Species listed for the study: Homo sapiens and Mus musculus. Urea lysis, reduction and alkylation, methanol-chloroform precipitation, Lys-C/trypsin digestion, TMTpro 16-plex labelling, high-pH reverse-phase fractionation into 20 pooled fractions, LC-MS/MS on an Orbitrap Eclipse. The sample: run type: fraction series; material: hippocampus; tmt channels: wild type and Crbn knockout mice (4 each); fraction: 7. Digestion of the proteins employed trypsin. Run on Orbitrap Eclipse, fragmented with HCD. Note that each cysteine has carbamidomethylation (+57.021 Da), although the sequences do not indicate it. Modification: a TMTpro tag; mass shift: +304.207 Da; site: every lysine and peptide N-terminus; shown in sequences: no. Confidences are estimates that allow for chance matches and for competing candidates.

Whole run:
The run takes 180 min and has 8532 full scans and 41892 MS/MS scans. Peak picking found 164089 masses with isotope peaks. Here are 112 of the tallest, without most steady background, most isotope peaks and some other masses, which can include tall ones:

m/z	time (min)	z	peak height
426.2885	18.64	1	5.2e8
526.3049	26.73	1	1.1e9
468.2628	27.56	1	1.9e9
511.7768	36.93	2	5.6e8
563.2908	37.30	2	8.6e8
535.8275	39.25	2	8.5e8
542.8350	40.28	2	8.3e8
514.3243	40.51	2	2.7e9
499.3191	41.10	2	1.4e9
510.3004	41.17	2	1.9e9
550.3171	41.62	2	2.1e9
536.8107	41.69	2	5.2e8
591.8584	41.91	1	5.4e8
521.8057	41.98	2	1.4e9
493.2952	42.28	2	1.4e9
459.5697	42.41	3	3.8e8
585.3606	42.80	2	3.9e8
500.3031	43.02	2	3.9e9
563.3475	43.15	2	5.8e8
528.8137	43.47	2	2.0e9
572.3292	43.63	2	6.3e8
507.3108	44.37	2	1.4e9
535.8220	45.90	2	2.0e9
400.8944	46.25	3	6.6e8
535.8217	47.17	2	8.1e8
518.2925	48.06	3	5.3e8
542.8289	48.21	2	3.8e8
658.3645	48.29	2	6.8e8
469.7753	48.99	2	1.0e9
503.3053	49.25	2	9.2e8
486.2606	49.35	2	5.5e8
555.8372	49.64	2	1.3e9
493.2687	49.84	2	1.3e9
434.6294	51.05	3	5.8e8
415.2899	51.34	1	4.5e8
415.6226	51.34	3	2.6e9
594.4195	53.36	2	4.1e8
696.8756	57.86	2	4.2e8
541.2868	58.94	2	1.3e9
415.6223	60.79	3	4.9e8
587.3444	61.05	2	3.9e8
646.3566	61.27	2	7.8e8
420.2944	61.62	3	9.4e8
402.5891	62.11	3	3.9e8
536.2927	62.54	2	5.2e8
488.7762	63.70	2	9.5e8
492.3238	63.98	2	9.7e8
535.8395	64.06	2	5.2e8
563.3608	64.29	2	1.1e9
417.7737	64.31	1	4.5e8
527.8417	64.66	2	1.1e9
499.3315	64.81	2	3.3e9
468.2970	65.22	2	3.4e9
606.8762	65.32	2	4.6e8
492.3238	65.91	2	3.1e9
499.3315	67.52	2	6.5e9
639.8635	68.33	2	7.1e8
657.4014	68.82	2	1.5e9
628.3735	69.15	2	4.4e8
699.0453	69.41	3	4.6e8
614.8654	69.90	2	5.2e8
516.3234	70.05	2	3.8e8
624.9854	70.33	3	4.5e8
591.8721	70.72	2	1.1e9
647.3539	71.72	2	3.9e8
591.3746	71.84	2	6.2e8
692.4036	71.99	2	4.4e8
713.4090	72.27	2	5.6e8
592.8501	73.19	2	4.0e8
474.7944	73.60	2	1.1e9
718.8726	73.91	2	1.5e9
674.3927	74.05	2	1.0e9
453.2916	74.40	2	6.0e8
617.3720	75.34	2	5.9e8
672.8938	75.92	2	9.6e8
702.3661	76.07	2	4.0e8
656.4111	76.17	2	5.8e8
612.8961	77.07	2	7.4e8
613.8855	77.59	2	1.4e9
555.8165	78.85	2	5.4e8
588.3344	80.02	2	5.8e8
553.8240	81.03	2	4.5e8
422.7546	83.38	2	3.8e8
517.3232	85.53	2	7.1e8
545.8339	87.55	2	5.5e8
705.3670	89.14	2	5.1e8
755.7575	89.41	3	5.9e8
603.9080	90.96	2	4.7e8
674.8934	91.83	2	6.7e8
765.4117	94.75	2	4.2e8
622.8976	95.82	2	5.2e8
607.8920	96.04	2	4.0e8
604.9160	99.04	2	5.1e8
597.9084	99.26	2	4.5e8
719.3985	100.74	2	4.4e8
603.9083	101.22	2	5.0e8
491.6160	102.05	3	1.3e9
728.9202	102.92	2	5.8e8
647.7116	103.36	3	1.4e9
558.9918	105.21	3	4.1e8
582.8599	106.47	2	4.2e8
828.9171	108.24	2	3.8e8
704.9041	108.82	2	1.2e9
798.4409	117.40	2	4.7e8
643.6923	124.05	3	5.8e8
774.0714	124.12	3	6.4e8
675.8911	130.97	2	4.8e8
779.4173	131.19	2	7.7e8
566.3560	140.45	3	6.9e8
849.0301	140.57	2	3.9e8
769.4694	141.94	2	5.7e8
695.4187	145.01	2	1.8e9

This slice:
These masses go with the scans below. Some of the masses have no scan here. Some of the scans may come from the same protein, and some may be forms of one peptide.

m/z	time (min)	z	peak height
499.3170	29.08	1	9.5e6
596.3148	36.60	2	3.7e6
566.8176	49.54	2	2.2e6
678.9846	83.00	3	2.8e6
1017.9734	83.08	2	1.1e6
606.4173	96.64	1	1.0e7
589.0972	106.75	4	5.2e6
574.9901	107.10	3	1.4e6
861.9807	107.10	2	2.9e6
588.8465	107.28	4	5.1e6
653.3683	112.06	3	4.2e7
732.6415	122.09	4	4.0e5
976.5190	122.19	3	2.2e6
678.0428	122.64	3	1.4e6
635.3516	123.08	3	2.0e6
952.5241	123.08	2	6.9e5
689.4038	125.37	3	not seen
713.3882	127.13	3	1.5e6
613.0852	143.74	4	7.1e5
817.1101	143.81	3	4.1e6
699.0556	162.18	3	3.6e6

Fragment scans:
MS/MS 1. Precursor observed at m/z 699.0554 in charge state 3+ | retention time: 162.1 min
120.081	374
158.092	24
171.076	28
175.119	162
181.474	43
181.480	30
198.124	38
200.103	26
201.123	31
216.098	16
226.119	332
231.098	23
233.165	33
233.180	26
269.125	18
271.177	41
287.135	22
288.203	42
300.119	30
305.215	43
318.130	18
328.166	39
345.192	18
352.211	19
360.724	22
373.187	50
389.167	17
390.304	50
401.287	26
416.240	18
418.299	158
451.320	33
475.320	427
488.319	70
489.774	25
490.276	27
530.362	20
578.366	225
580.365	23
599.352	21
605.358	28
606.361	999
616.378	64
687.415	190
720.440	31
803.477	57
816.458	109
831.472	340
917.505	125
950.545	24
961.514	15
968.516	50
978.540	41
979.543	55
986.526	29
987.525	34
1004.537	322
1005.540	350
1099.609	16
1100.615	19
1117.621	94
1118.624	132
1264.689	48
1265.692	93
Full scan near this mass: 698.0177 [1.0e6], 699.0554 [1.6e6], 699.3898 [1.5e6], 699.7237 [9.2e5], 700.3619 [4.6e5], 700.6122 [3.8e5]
Ions assigned:
175.12: y1 +R
288.20: y2 +L
401.29: y3 +L
488.32: y4 +S
616.38: y5 +Q
687.42: y6 +A
816.46: y7 +E
917.51: y8 +T
1004.54: y9 +S
1117.62: y10 +L
1264.69: y11 +F
418.30: b1 +L
475.32: b2 +G
606.36: b3 +M
831.47: b5 +PQ
978.54: b6 +F
158.09: y1-NH3
271.18: y2-NH3
599.35: y5-NH3
986.53: y9-H2O
1099.61: y10-H2O
961.51: b6-NH3
390.30: a1
578.37: a3
803.48: a5
950.55: a6
198.12: int PQ-CO
200.10: int AQ
201.12: int LS
216.10: int QS
226.12: int PQ
231.10: int TE
269.13: int AQS-H2O
287.14: int AQS
300.12: int STE-H2O
318.13: int STE
373.19: int PQF
389.17: int STEA
120.08: F immonium
305.22: intact tag
987.53: y9-H2O 13C
1005.54: y9 13C
1100.62: y10-H2O 13C
Top hit: LGMPQFLSTEAQSLLR (99%)
Protein: Ribosomal protein S6 kinase alpha-1 (Rps6ka1, P18653)

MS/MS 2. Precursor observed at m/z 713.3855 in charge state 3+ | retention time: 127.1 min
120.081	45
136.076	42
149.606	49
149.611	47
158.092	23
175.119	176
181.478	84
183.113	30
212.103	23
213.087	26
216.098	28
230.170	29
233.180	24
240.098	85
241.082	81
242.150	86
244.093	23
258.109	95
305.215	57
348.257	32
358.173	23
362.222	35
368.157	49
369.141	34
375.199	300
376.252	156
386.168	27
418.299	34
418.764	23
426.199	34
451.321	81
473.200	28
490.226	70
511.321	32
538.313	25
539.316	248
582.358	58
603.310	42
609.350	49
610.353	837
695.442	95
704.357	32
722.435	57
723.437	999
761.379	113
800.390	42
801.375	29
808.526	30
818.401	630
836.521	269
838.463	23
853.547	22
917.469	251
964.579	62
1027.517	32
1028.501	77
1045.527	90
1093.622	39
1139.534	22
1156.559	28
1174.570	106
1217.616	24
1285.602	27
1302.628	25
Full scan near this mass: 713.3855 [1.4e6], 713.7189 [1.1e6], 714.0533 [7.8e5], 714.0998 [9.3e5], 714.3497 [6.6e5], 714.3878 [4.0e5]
Ions assigned:
175.12: y1 +R
375.20: y3 +AE
490.23: y4 +D
603.31: y5 +L
704.36: y6 +T
761.38: y7 +G
818.40: y8 +G
917.47: y9 +V
1045.53: y10 +Q
1174.57: y11 +E
1302.63: y12 +Q
376.25: b1 +A
539.32: b2 +Y
610.35: b3 +A
723.44: b4 +L
836.52: b5 +L
964.58: b6 +Q
1093.62: b7 +E
158.09: y1-NH3
358.17: y3-NH3
473.20: y4-NH3
800.39: y8-H2O
801.38: y8-NH3
1027.52: y10-H2O
1028.50: y10-NH3
1156.56: y11-H2O
1285.60: y12-NH3
348.26: a1
511.32: a2
582.36: a3
695.44: a4
808.53: a5
216.10: int GGT
240.10: int QE-H2O
242.15: int LQ
258.11: int QE
368.16: int QEQ-H2O
386.17: int QEQ
136.08: Y immonium
305.22: intact tag
Top hit: AYALLQEQVGGTLDAER (99%)
Protein: Janus kinase and microtubule-interacting protein 3 (Jakmip3, Q5DTN8) (or a close relative)

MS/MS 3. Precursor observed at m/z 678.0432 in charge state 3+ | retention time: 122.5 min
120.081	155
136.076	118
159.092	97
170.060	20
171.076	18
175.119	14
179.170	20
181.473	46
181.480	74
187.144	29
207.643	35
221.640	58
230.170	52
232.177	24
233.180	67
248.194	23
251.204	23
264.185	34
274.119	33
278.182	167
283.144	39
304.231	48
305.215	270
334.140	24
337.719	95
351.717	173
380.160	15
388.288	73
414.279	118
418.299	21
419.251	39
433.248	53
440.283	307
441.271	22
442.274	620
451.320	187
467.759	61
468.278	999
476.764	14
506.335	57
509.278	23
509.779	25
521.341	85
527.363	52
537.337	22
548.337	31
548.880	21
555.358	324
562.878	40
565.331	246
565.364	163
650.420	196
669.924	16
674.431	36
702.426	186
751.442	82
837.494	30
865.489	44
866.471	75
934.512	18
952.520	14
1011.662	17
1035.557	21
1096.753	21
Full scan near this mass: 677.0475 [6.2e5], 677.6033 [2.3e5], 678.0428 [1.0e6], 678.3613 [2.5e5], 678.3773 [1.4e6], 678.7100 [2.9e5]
Ions assigned:
451.32: y1 +K
565.36: y2 +N
751.44: y3 +W
866.47: y4 +D
442.27: b1 +H
221.64: b1²⁺
555.36: b2 +I
278.18: b2²⁺
702.43: b3 +F
351.72: b3²⁺
865.49: b4 +Y
433.25: b4²⁺
952.52: b5 +S
476.76: b5²⁺
548.34: y2-NH3
934.51: b5-H2O
467.76: b5-H2O²⁺
1035.56: b6-H2O
414.28: a1
527.36: a2
674.43: a3
837.49: a4
120.08: F immonium
136.08: Y immonium
159.09: W immonium
305.22: intact tag
Top hit: HIFYSTIDWNK (99%)
Protein: Ribosomal protein S6 kinase alpha-1 (Rps6ka1, P18653)

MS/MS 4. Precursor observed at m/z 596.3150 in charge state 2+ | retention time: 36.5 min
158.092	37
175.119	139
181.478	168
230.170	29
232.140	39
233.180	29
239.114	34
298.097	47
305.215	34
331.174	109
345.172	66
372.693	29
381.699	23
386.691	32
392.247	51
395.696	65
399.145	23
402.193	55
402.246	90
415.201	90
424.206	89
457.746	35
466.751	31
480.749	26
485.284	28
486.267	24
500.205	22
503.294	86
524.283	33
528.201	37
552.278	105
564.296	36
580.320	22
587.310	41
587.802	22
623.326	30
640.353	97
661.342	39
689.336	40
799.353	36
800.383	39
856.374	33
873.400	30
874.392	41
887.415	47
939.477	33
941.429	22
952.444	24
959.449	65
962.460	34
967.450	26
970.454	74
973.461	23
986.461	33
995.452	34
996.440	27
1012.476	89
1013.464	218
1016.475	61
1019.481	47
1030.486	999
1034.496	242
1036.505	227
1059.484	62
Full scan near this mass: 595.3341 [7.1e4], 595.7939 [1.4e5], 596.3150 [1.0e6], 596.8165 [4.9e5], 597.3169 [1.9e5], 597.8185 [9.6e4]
Ions assigned:
175.12: y1 +R
232.14: y2 +G
402.25: y4 +GL
503.29: y5 +T
640.35: y6 +H
800.38: y7 +C
392.25: b1 +S
552.28: b2 +C
689.34: b3 +H
395.70: b4²⁺ +T
424.21: b5²⁺ +G
480.75: b6²⁺ +L
158.09: y1-NH3
485.28: y5-H2O
486.27: y5-NH3
623.33: y6-NH3
386.69: b4-H2O²⁺
415.20: b5-H2O²⁺
524.28: a2
661.34: a3
587.31: precursor-H2O²⁺
587.80: precursor-NH3²⁺
399.15: int CHT
305.22: intact tag
Top hit: SCHTGLGR (90%)
Protein: Serotransferrin (Tf, Q921I1) (or a close relative)

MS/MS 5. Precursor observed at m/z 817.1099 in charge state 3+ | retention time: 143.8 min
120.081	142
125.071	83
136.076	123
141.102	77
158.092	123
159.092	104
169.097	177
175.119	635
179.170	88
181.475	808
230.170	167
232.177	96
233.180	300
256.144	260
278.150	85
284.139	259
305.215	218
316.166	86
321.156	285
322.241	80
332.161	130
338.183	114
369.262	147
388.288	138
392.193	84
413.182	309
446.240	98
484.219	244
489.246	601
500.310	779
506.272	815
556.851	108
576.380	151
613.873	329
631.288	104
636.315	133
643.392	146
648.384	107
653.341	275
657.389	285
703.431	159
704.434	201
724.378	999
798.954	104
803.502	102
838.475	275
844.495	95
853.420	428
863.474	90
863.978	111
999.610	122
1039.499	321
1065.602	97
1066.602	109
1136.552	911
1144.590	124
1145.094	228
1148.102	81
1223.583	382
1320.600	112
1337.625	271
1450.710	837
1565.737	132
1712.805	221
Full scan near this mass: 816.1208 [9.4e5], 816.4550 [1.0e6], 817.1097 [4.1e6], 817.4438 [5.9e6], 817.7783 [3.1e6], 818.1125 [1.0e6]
Ions assigned:
175.12: y1 +R
338.18: y2 +Y
506.27: y4 +PA
653.34: y5 +F
724.38: y6 +A
853.42: y7 +E
1039.50: y8 +W
1136.55: y9 +P
1223.58: y10 +S
1337.63: y11 +N
1450.71: y12 +L
1565.74: y13 +D
1712.81: y14 +F
369.26: b1²⁺ +K
999.61: b3 +FD
500.31: b3²⁺
556.85: b4²⁺ +L
613.87: b5²⁺ +N
657.39: b6²⁺ +S
798.95: b8²⁺ +PW
863.47: b9²⁺ +E
158.09: y1-NH3
321.16: y2-NH3
392.19: y3-NH3
489.25: y4-NH3
636.32: y5-NH3
1320.60: y11-NH3
648.38: b6-H2O²⁺
141.10: int PA-CO
169.10: int PA
256.14: int PW-CO
284.14: int PW
316.17: int AFP
332.16: int PAY
413.18: int PWE
484.22: int PWEA
631.29: int PWEAF
120.08: F immonium
136.08: Y immonium
159.09: W immonium
305.22: intact tag
863.98: b9²⁺ 13C
Top hit: KFDLNSPWEAFPAYR (99%)
Protein: NADH dehydrogenase [ubiquinone] iron-sulfur protein 3, mitochondrial (Ndufs3, Q9DCT2)

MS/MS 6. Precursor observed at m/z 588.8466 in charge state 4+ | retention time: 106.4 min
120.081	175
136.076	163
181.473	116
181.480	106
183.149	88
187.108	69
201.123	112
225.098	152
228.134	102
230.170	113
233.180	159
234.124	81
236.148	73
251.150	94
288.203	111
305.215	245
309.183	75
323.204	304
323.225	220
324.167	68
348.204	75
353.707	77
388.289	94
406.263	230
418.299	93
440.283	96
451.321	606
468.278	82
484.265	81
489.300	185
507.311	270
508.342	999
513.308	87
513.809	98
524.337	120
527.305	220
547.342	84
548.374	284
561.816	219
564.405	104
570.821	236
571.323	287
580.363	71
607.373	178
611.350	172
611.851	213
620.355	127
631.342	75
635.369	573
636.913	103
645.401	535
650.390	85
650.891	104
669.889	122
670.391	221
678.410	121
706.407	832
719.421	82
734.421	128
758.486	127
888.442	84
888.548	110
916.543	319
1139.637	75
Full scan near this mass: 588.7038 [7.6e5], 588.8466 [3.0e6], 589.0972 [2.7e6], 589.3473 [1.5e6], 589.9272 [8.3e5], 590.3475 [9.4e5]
Ions assigned:
451.32: y1 +K
508.34: y2 +G
645.40: y3 +H
323.20: y3²⁺
758.49: y4 +L
650.39: y9²⁺
406.26: b1 +T
507.31: b2 +T
635.37: b3 +Q
706.41: b4 +A
916.54: b6 +PL
527.31: b7²⁺ +H
570.82: b8²⁺ +S
620.36: b9²⁺ +V
669.89: b10²⁺ +V
489.30: b2-H2O
561.82: b8-H2O²⁺
611.35: b9-H2O²⁺
607.37: a3
678.41: a4
888.55: a6
187.11: int SV
225.10: int HS
228.13: int VQ
251.15: int LH
324.17: int HSV
348.20: int PLH
305.22: intact tag
571.32: b8²⁺ 13C
611.85: b9-H2O²⁺ 13C
650.89: y9²⁺ 13C
Top hit: TTQAPLHSVVQQLHGK (99%)
Protein: Ribosomal protein S6 kinase alpha-1 (Rps6ka1, P18653)

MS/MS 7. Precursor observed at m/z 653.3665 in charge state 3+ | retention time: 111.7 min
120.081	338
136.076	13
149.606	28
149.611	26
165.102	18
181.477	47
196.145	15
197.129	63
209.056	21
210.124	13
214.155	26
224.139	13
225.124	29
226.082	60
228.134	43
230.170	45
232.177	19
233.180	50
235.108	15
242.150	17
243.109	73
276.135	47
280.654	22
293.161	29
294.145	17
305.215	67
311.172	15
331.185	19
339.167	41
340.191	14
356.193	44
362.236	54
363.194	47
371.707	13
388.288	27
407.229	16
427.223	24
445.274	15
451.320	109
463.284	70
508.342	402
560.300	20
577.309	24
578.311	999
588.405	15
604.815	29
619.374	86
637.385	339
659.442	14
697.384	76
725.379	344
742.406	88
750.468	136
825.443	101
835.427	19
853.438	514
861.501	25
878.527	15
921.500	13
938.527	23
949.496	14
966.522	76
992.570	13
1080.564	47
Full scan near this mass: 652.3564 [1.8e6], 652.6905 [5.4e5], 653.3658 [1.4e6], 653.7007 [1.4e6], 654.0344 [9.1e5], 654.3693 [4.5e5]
Ions assigned:
451.32: y1 +K
508.34: y2 +G
637.39: y3 +E
750.47: y4 +L
878.53: y5 +Q
992.57: y6 +N
362.24: b1 +G
463.28: b2 +T
578.31: b3 +D
725.38: b4 +F
853.44: b5 +Q
966.52: b6 +L
1080.56: b7 +N
619.37: y3-H2O
861.50: y5-NH3
445.27: b2-H2O
560.30: b3-H2O
835.43: b5-H2O
949.50: b6-NH3
697.38: a4
825.44: a5
938.53: a6
214.16: int QL-CO
228.13: int LN
242.15: int QL
243.11: int NQ
276.14: int FQ
356.19: int QLN
120.08: F immonium
305.22: intact tag
Top hit: GTDFQLNQLEGK (99%)
Protein: Serotransferrin (Tf, Q921I1)

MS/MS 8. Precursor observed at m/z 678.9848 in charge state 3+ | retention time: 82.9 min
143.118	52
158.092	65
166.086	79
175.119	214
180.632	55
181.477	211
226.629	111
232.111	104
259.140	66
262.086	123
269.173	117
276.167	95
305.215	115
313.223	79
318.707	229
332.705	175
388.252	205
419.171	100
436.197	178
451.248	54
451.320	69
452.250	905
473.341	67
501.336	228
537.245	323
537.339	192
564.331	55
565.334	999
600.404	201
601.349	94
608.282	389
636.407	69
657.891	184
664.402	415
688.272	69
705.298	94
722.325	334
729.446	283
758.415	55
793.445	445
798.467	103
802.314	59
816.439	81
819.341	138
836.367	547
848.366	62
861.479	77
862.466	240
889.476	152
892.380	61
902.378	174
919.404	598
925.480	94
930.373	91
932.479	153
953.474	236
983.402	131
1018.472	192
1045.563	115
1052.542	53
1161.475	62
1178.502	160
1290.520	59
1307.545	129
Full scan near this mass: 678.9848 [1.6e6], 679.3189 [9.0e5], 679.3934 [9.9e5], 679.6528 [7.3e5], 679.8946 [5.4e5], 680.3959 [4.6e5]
Ions assigned:
175.12: y1 +R
276.17: y2 +T
436.20: y3 +C
537.25: y4 +T
608.28: y5 +A
722.33: y6 +N
836.37: y7 +N
983.40: y8 +M[Oxidation]
452.25: b1 +M[Oxidation]
565.33: b2 +I
664.40: b3 +V
793.45: b4 +E
953.47: b5 +C
1052.54: b6 +V
158.09: y1-NH3
259.14: y2-NH3
419.17: y3-NH3
705.30: y6-NH3
819.34: y7-NH3
919.40: y8-CH4SO
1018.47: y9-CH4SO
1178.50: y10-CH4SO
1307.55: y11-CH4SO
501.34: b2-CH4SO
600.40: b3-CH4SO
729.45: b4-CH4SO
889.48: b5-CH4SO
537.34: a2
636.41: a3
925.48: a5
262.09: int M[Oxidation]N
305.22: intact tag
Top hit: M[Oxidation]IVECVM[Oxidation]NNATCTR (99%)
Protein: Fatty acid-binding protein 5 (Fabp5, Q05816)

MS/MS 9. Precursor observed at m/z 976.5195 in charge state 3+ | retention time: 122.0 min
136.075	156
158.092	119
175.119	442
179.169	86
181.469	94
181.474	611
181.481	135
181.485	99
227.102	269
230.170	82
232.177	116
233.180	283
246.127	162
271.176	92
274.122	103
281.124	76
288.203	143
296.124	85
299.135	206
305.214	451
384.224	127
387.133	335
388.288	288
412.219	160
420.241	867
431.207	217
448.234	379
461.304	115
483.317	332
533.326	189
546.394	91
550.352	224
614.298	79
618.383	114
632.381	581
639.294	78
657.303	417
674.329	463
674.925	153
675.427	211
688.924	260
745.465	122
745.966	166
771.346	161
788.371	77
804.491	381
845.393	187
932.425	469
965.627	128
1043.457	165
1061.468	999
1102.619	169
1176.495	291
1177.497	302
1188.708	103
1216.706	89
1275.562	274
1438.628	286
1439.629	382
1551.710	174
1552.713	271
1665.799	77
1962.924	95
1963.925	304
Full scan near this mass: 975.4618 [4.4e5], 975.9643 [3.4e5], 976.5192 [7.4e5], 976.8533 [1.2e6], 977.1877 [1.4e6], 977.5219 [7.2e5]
Ions assigned:
175.12: y1 +R
288.20: y2 +L
448.23: y3 +C
674.33: y5 +PE
788.37: y6 +N
845.39: y7 +G
932.43: y8 +S
1061.47: y9 +E
1176.50: y10 +D
1275.56: y11 +V
1438.63: y12 +Y
1551.71: y13 +L
1962.92: y17
420.24: b1 +D
533.33: b2 +L
965.63: b3 +K
483.32: b3²⁺
632.38: b6²⁺ +PSN
688.92: b7²⁺ +I
745.47: b8²⁺ +L
158.09: y1-NH3
271.18: y2-NH3
431.21: y3-NH3
657.30: y5-NH3
771.35: y6-NH3
1043.46: y9-H2O
227.10: int PE
246.13: int CL-CO
274.12: int CL
281.12: int PSN-H2O
299.14: int PSN
387.13: int PEC
412.22: int PSNI
546.39: int LK
136.08: Y immonium
305.21: intact tag
745.97: b8²⁺ 13C
1177.50: y10 13C
1439.63: y12 13C
1552.71: y13 13C
Top hit: DLKPSNILYVDESGNPECLR (99%)
Protein: Ribosomal protein S6 kinase alpha-1 (Rps6ka1, P18653)

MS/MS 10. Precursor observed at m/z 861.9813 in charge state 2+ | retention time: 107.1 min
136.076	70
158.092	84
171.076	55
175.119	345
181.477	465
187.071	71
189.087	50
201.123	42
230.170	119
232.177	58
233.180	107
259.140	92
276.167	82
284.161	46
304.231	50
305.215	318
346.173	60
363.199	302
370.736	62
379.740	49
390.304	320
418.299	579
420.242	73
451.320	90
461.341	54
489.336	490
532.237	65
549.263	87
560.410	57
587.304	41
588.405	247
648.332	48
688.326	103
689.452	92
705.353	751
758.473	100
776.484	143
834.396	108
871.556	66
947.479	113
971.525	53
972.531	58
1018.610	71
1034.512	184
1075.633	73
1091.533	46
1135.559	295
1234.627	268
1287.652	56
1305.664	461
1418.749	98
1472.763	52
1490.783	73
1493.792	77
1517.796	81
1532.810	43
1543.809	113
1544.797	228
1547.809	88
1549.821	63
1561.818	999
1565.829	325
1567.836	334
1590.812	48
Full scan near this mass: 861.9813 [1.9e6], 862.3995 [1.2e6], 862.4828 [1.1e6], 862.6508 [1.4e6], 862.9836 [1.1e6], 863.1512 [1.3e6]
Ions assigned:
175.12: y1 +R
276.17: y2 +T
363.20: y3 +S
549.26: y5 +GE
648.33: y6 +V
705.35: y7 +G
834.40: y8 +E
947.48: y9 +L
1034.51: y10 +S
1135.56: y11 +T
1234.63: y12 +V
1305.66: y13 +A
418.30: b1 +L
489.34: b2 +A
588.41: b3 +V
689.45: b4 +T
776.48: b5 +S
1018.61: b7 +LE
1075.63: b8 +G
158.09: y1-NH3
259.14: y2-NH3
346.17: y3-NH3
532.24: y5-NH3
688.33: y7-NH3
1287.65: y13-H2O
758.47: b5-H2O
871.56: b6-H2O
390.30: a1
461.34: a2
560.41: a3
171.08: int TS-H2O
187.07: int EG
189.09: int TS
201.12: int VT
305.22: intact tag
Top hit: LAVTSLEGVGESTR (99%)
Protein: NADPH:adrenodoxin oxidoreductase, mitochondrial (Fdxr, Q61578)

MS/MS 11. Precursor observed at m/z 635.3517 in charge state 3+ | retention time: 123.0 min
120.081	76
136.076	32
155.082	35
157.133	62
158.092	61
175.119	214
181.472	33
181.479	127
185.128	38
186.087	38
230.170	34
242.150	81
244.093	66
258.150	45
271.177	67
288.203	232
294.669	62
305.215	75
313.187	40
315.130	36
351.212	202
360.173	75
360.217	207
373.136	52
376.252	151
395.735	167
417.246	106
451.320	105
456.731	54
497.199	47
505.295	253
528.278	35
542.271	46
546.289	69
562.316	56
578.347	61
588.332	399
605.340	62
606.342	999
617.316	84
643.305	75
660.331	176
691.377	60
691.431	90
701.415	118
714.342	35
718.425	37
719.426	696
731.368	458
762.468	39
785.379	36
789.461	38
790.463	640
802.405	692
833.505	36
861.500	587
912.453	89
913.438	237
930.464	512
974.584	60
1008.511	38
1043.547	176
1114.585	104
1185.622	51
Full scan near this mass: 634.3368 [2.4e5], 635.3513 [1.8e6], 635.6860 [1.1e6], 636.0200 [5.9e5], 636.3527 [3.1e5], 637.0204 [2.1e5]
Ions assigned:
175.12: y1 +R
288.20: y2 +L
417.25: y3 +E
546.29: y4 +E
660.33: y5 +N
731.37: y6 +A
802.41: y7 +A
930.46: y8 +Q
1043.55: y9 +L
1114.59: y10 +A
1185.62: y11 +A
376.25: b1 +A
505.30: b2 +E
606.34: b3 +T
719.43: b4 +L
790.46: b5 +A
861.50: b6 +A
974.58: b7 +L
158.09: y1-NH3
271.18: y2-NH3
528.28: y4-H2O
643.31: y5-NH3
714.34: y6-NH3
785.38: y7-NH3
912.45: y8-H2O
913.44: y8-NH3
456.73: y8-H2O²⁺
691.38: y13-H2O²⁺
588.33: b3-H2O
701.42: b4-H2O
578.35: a3
691.43: a4
762.47: a5
833.51: a6
157.13: int LA-CO
185.13: int LA
186.09: int AN
242.15: int LQ
244.09: int NE
313.19: int ALQ
315.13: int ANE
373.14: int NEE
305.22: intact tag
Top hit: AETLAALQAANEELR (99%)
Protein: Janus kinase and microtubule-interacting protein 3 (Jakmip3, Q5DTN8)

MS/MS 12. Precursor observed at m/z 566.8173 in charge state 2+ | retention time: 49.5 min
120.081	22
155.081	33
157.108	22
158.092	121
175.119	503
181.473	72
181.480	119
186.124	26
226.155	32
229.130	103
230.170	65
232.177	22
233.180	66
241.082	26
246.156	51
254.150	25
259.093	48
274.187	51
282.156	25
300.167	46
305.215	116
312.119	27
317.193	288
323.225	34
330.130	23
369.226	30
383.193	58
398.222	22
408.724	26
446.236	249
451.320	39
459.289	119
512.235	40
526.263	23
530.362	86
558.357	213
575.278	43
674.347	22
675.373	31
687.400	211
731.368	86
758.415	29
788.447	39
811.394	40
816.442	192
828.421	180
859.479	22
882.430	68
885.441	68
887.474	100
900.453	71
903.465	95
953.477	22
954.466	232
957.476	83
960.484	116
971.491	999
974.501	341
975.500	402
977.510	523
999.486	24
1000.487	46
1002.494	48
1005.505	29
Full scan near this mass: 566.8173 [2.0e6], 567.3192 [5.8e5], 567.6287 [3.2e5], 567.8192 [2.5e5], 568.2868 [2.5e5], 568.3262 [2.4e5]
Ions assigned:
175.12: y1 +R
246.16: y2 +A
317.19: y3 +A
446.24: y4 +E
575.28: y5 +E
674.35: y6 +V
731.37: y7 +G
459.29: b2 +PG
558.36: b3 +V
687.40: b4 +E
816.44: b5 +E
887.47: b6 +A
157.11: y1-H2O
158.09: y1-NH3
229.13: y2-NH3
300.17: y3-NH3
530.36: a3
788.45: a5
859.48: a6
312.12: int EEA-H2O
330.13: int EEA
305.22: intact tag
Top hit: PGVEEAAR (99%)
Protein: NADPH:adrenodoxin oxidoreductase, mitochondrial (Fdxr, Q61578)

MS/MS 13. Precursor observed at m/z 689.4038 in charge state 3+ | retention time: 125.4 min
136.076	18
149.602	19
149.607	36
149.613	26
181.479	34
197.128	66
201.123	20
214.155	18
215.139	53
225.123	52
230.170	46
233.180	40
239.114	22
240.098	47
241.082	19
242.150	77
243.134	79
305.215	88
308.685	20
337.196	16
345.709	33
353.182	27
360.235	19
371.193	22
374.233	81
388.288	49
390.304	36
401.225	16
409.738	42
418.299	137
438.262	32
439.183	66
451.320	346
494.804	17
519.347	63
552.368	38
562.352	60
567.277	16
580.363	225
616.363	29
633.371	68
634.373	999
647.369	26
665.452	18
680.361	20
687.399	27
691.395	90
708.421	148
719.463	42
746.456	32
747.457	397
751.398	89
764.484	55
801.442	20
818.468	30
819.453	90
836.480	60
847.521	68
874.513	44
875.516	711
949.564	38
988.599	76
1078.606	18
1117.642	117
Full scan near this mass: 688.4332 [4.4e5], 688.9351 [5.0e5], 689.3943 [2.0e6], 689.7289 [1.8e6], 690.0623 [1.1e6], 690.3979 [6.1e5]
Ions assigned:
451.32: y1 +K
580.36: y2 +E
708.42: y3 +Q
836.48: y4 +Q
949.56: y5 +L
1078.61: y6 +E
418.30: b1 +L
519.35: b2 +T
634.37: b3 +D
747.46: b4 +I
875.52: b5 +Q
988.60: b6 +I
1117.64: b7 +E
562.35: y2-H2O
691.40: y3-NH3
345.71: y3-H2O²⁺
818.47: y4-H2O
819.45: y4-NH3
409.74: y4-H2O²⁺
616.36: b3-H2O
390.30: a1
719.46: a4
847.52: a5
214.16: int IQ-CO
215.14: int IE-CO
225.12: int IE-H2O
242.15: int IQ
243.13: int IE
353.18: int QIE-H2O
371.19: int QIE
305.22: intact tag
Top hit: LTDIQIELQQEK (99%)
Protein: Janus kinase and microtubule-interacting protein 3 (Jakmip3, Q5DTN8)

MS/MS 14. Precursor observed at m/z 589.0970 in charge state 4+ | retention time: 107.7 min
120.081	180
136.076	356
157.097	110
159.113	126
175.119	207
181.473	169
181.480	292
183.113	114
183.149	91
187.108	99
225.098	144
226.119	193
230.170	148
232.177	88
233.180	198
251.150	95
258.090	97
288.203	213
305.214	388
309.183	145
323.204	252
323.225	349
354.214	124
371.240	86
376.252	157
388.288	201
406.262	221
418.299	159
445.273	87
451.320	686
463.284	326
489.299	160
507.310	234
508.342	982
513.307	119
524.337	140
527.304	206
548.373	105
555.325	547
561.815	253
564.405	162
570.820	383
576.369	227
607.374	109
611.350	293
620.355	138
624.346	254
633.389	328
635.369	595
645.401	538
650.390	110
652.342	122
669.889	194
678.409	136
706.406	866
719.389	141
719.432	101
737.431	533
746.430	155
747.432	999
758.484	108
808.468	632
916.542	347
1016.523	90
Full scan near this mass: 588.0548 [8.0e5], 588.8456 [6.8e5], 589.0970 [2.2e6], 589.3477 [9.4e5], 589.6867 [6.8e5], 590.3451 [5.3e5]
Ions assigned:
451.32: y1 +K
508.34: y2 +G
645.40: y3 +H
323.20: y3²⁺
758.48: y4 +L
650.39: y9²⁺
406.26: b1 +T
507.31: b2 +T
635.37: b3 +Q
706.41: b4 +A
916.54: b6 +PL
527.30: b7²⁺ +H
570.82: b8²⁺ +S
620.36: b9²⁺ +V
669.89: b10²⁺ +V
489.30: b2-H2O
561.82: b8-H2O²⁺
611.35: b9-H2O²⁺
607.37: a3
678.41: a4
159.11: int SV-CO
187.11: int SV
225.10: int HS
251.15: int LH
305.21: intact tag
Top hit: TTQAPLHSVVQQLHGK at M+1 (99%)
Protein: Ribosomal protein S6 kinase alpha-1 (Rps6ka1, P18653)

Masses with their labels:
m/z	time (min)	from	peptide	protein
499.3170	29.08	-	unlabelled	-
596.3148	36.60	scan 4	SCHTGLGR	Tf (or a close relative)
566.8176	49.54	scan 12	PGVEEAAR	Fdxr
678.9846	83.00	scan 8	M[Oxidation]IVECVM[Oxidation]NNATCTR	Fabp5
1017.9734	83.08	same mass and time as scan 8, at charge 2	M[Oxidation]IVECVM[Oxidation]NNATCTR	Fabp5
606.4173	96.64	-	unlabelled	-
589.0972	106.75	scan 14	TTQAPLHSVVQQLHGK at M+1	Rps6ka1
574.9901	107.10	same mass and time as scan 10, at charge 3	LAVTSLEGVGESTR	Fdxr
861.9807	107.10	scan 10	LAVTSLEGVGESTR	Fdxr
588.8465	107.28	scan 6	TTQAPLHSVVQQLHGK	Rps6ka1
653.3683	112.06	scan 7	GTDFQLNQLEGK	Tf
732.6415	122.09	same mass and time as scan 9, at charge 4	DLKPSNILYVDESGNPECLR	Rps6ka1
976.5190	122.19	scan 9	DLKPSNILYVDESGNPECLR	Rps6ka1
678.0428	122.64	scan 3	HIFYSTIDWNK	Rps6ka1
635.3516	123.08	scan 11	AETLAALQAANEELR	Jakmip3
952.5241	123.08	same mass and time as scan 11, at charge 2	AETLAALQAANEELR	Jakmip3
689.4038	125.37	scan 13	LTDIQIELQQEK	Jakmip3
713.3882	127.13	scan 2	AYALLQEQVGGTLDAER	Jakmip3 (or a close relative)
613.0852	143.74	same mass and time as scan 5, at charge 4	KFDLNSPWEAFPAYR	Ndufs3
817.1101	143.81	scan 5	KFDLNSPWEAFPAYR	Ndufs3
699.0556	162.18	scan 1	LGMPQFLSTEAQSLLR	Rps6ka1

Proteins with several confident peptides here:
- Scans 1, 3, 6, 9 and 14: 4 peptides of Ribosomal protein S6 kinase alpha-1 (Rps6ka1, P18653). These scans cover residues 268-283, 307-317, 384-399 and 524-543 of its 724 residues.
- Scans 2, 11 and 13: 3 peptides of Janus kinase and microtubule-interacting protein 3 (Jakmip3, Q5DTN8). These scans cover residues 15-29, 32-43 and 515-531 of its 844 residues. 1 of the peptides could also come from a close relative.
- Scans 4 and 7: 2 peptides of Serotransferrin (Tf, Q921I1). These scans cover residues 123-134 and 136-143 of its 697 residues. 1 of the peptides could also come from a close relative.
- Scans 10 and 12: 2 peptides of NADPH:adrenodoxin oxidoreductase, mitochondrial (Fdxr, Q61578). These scans cover residues 291-298 and 331-344 of its 494 residues.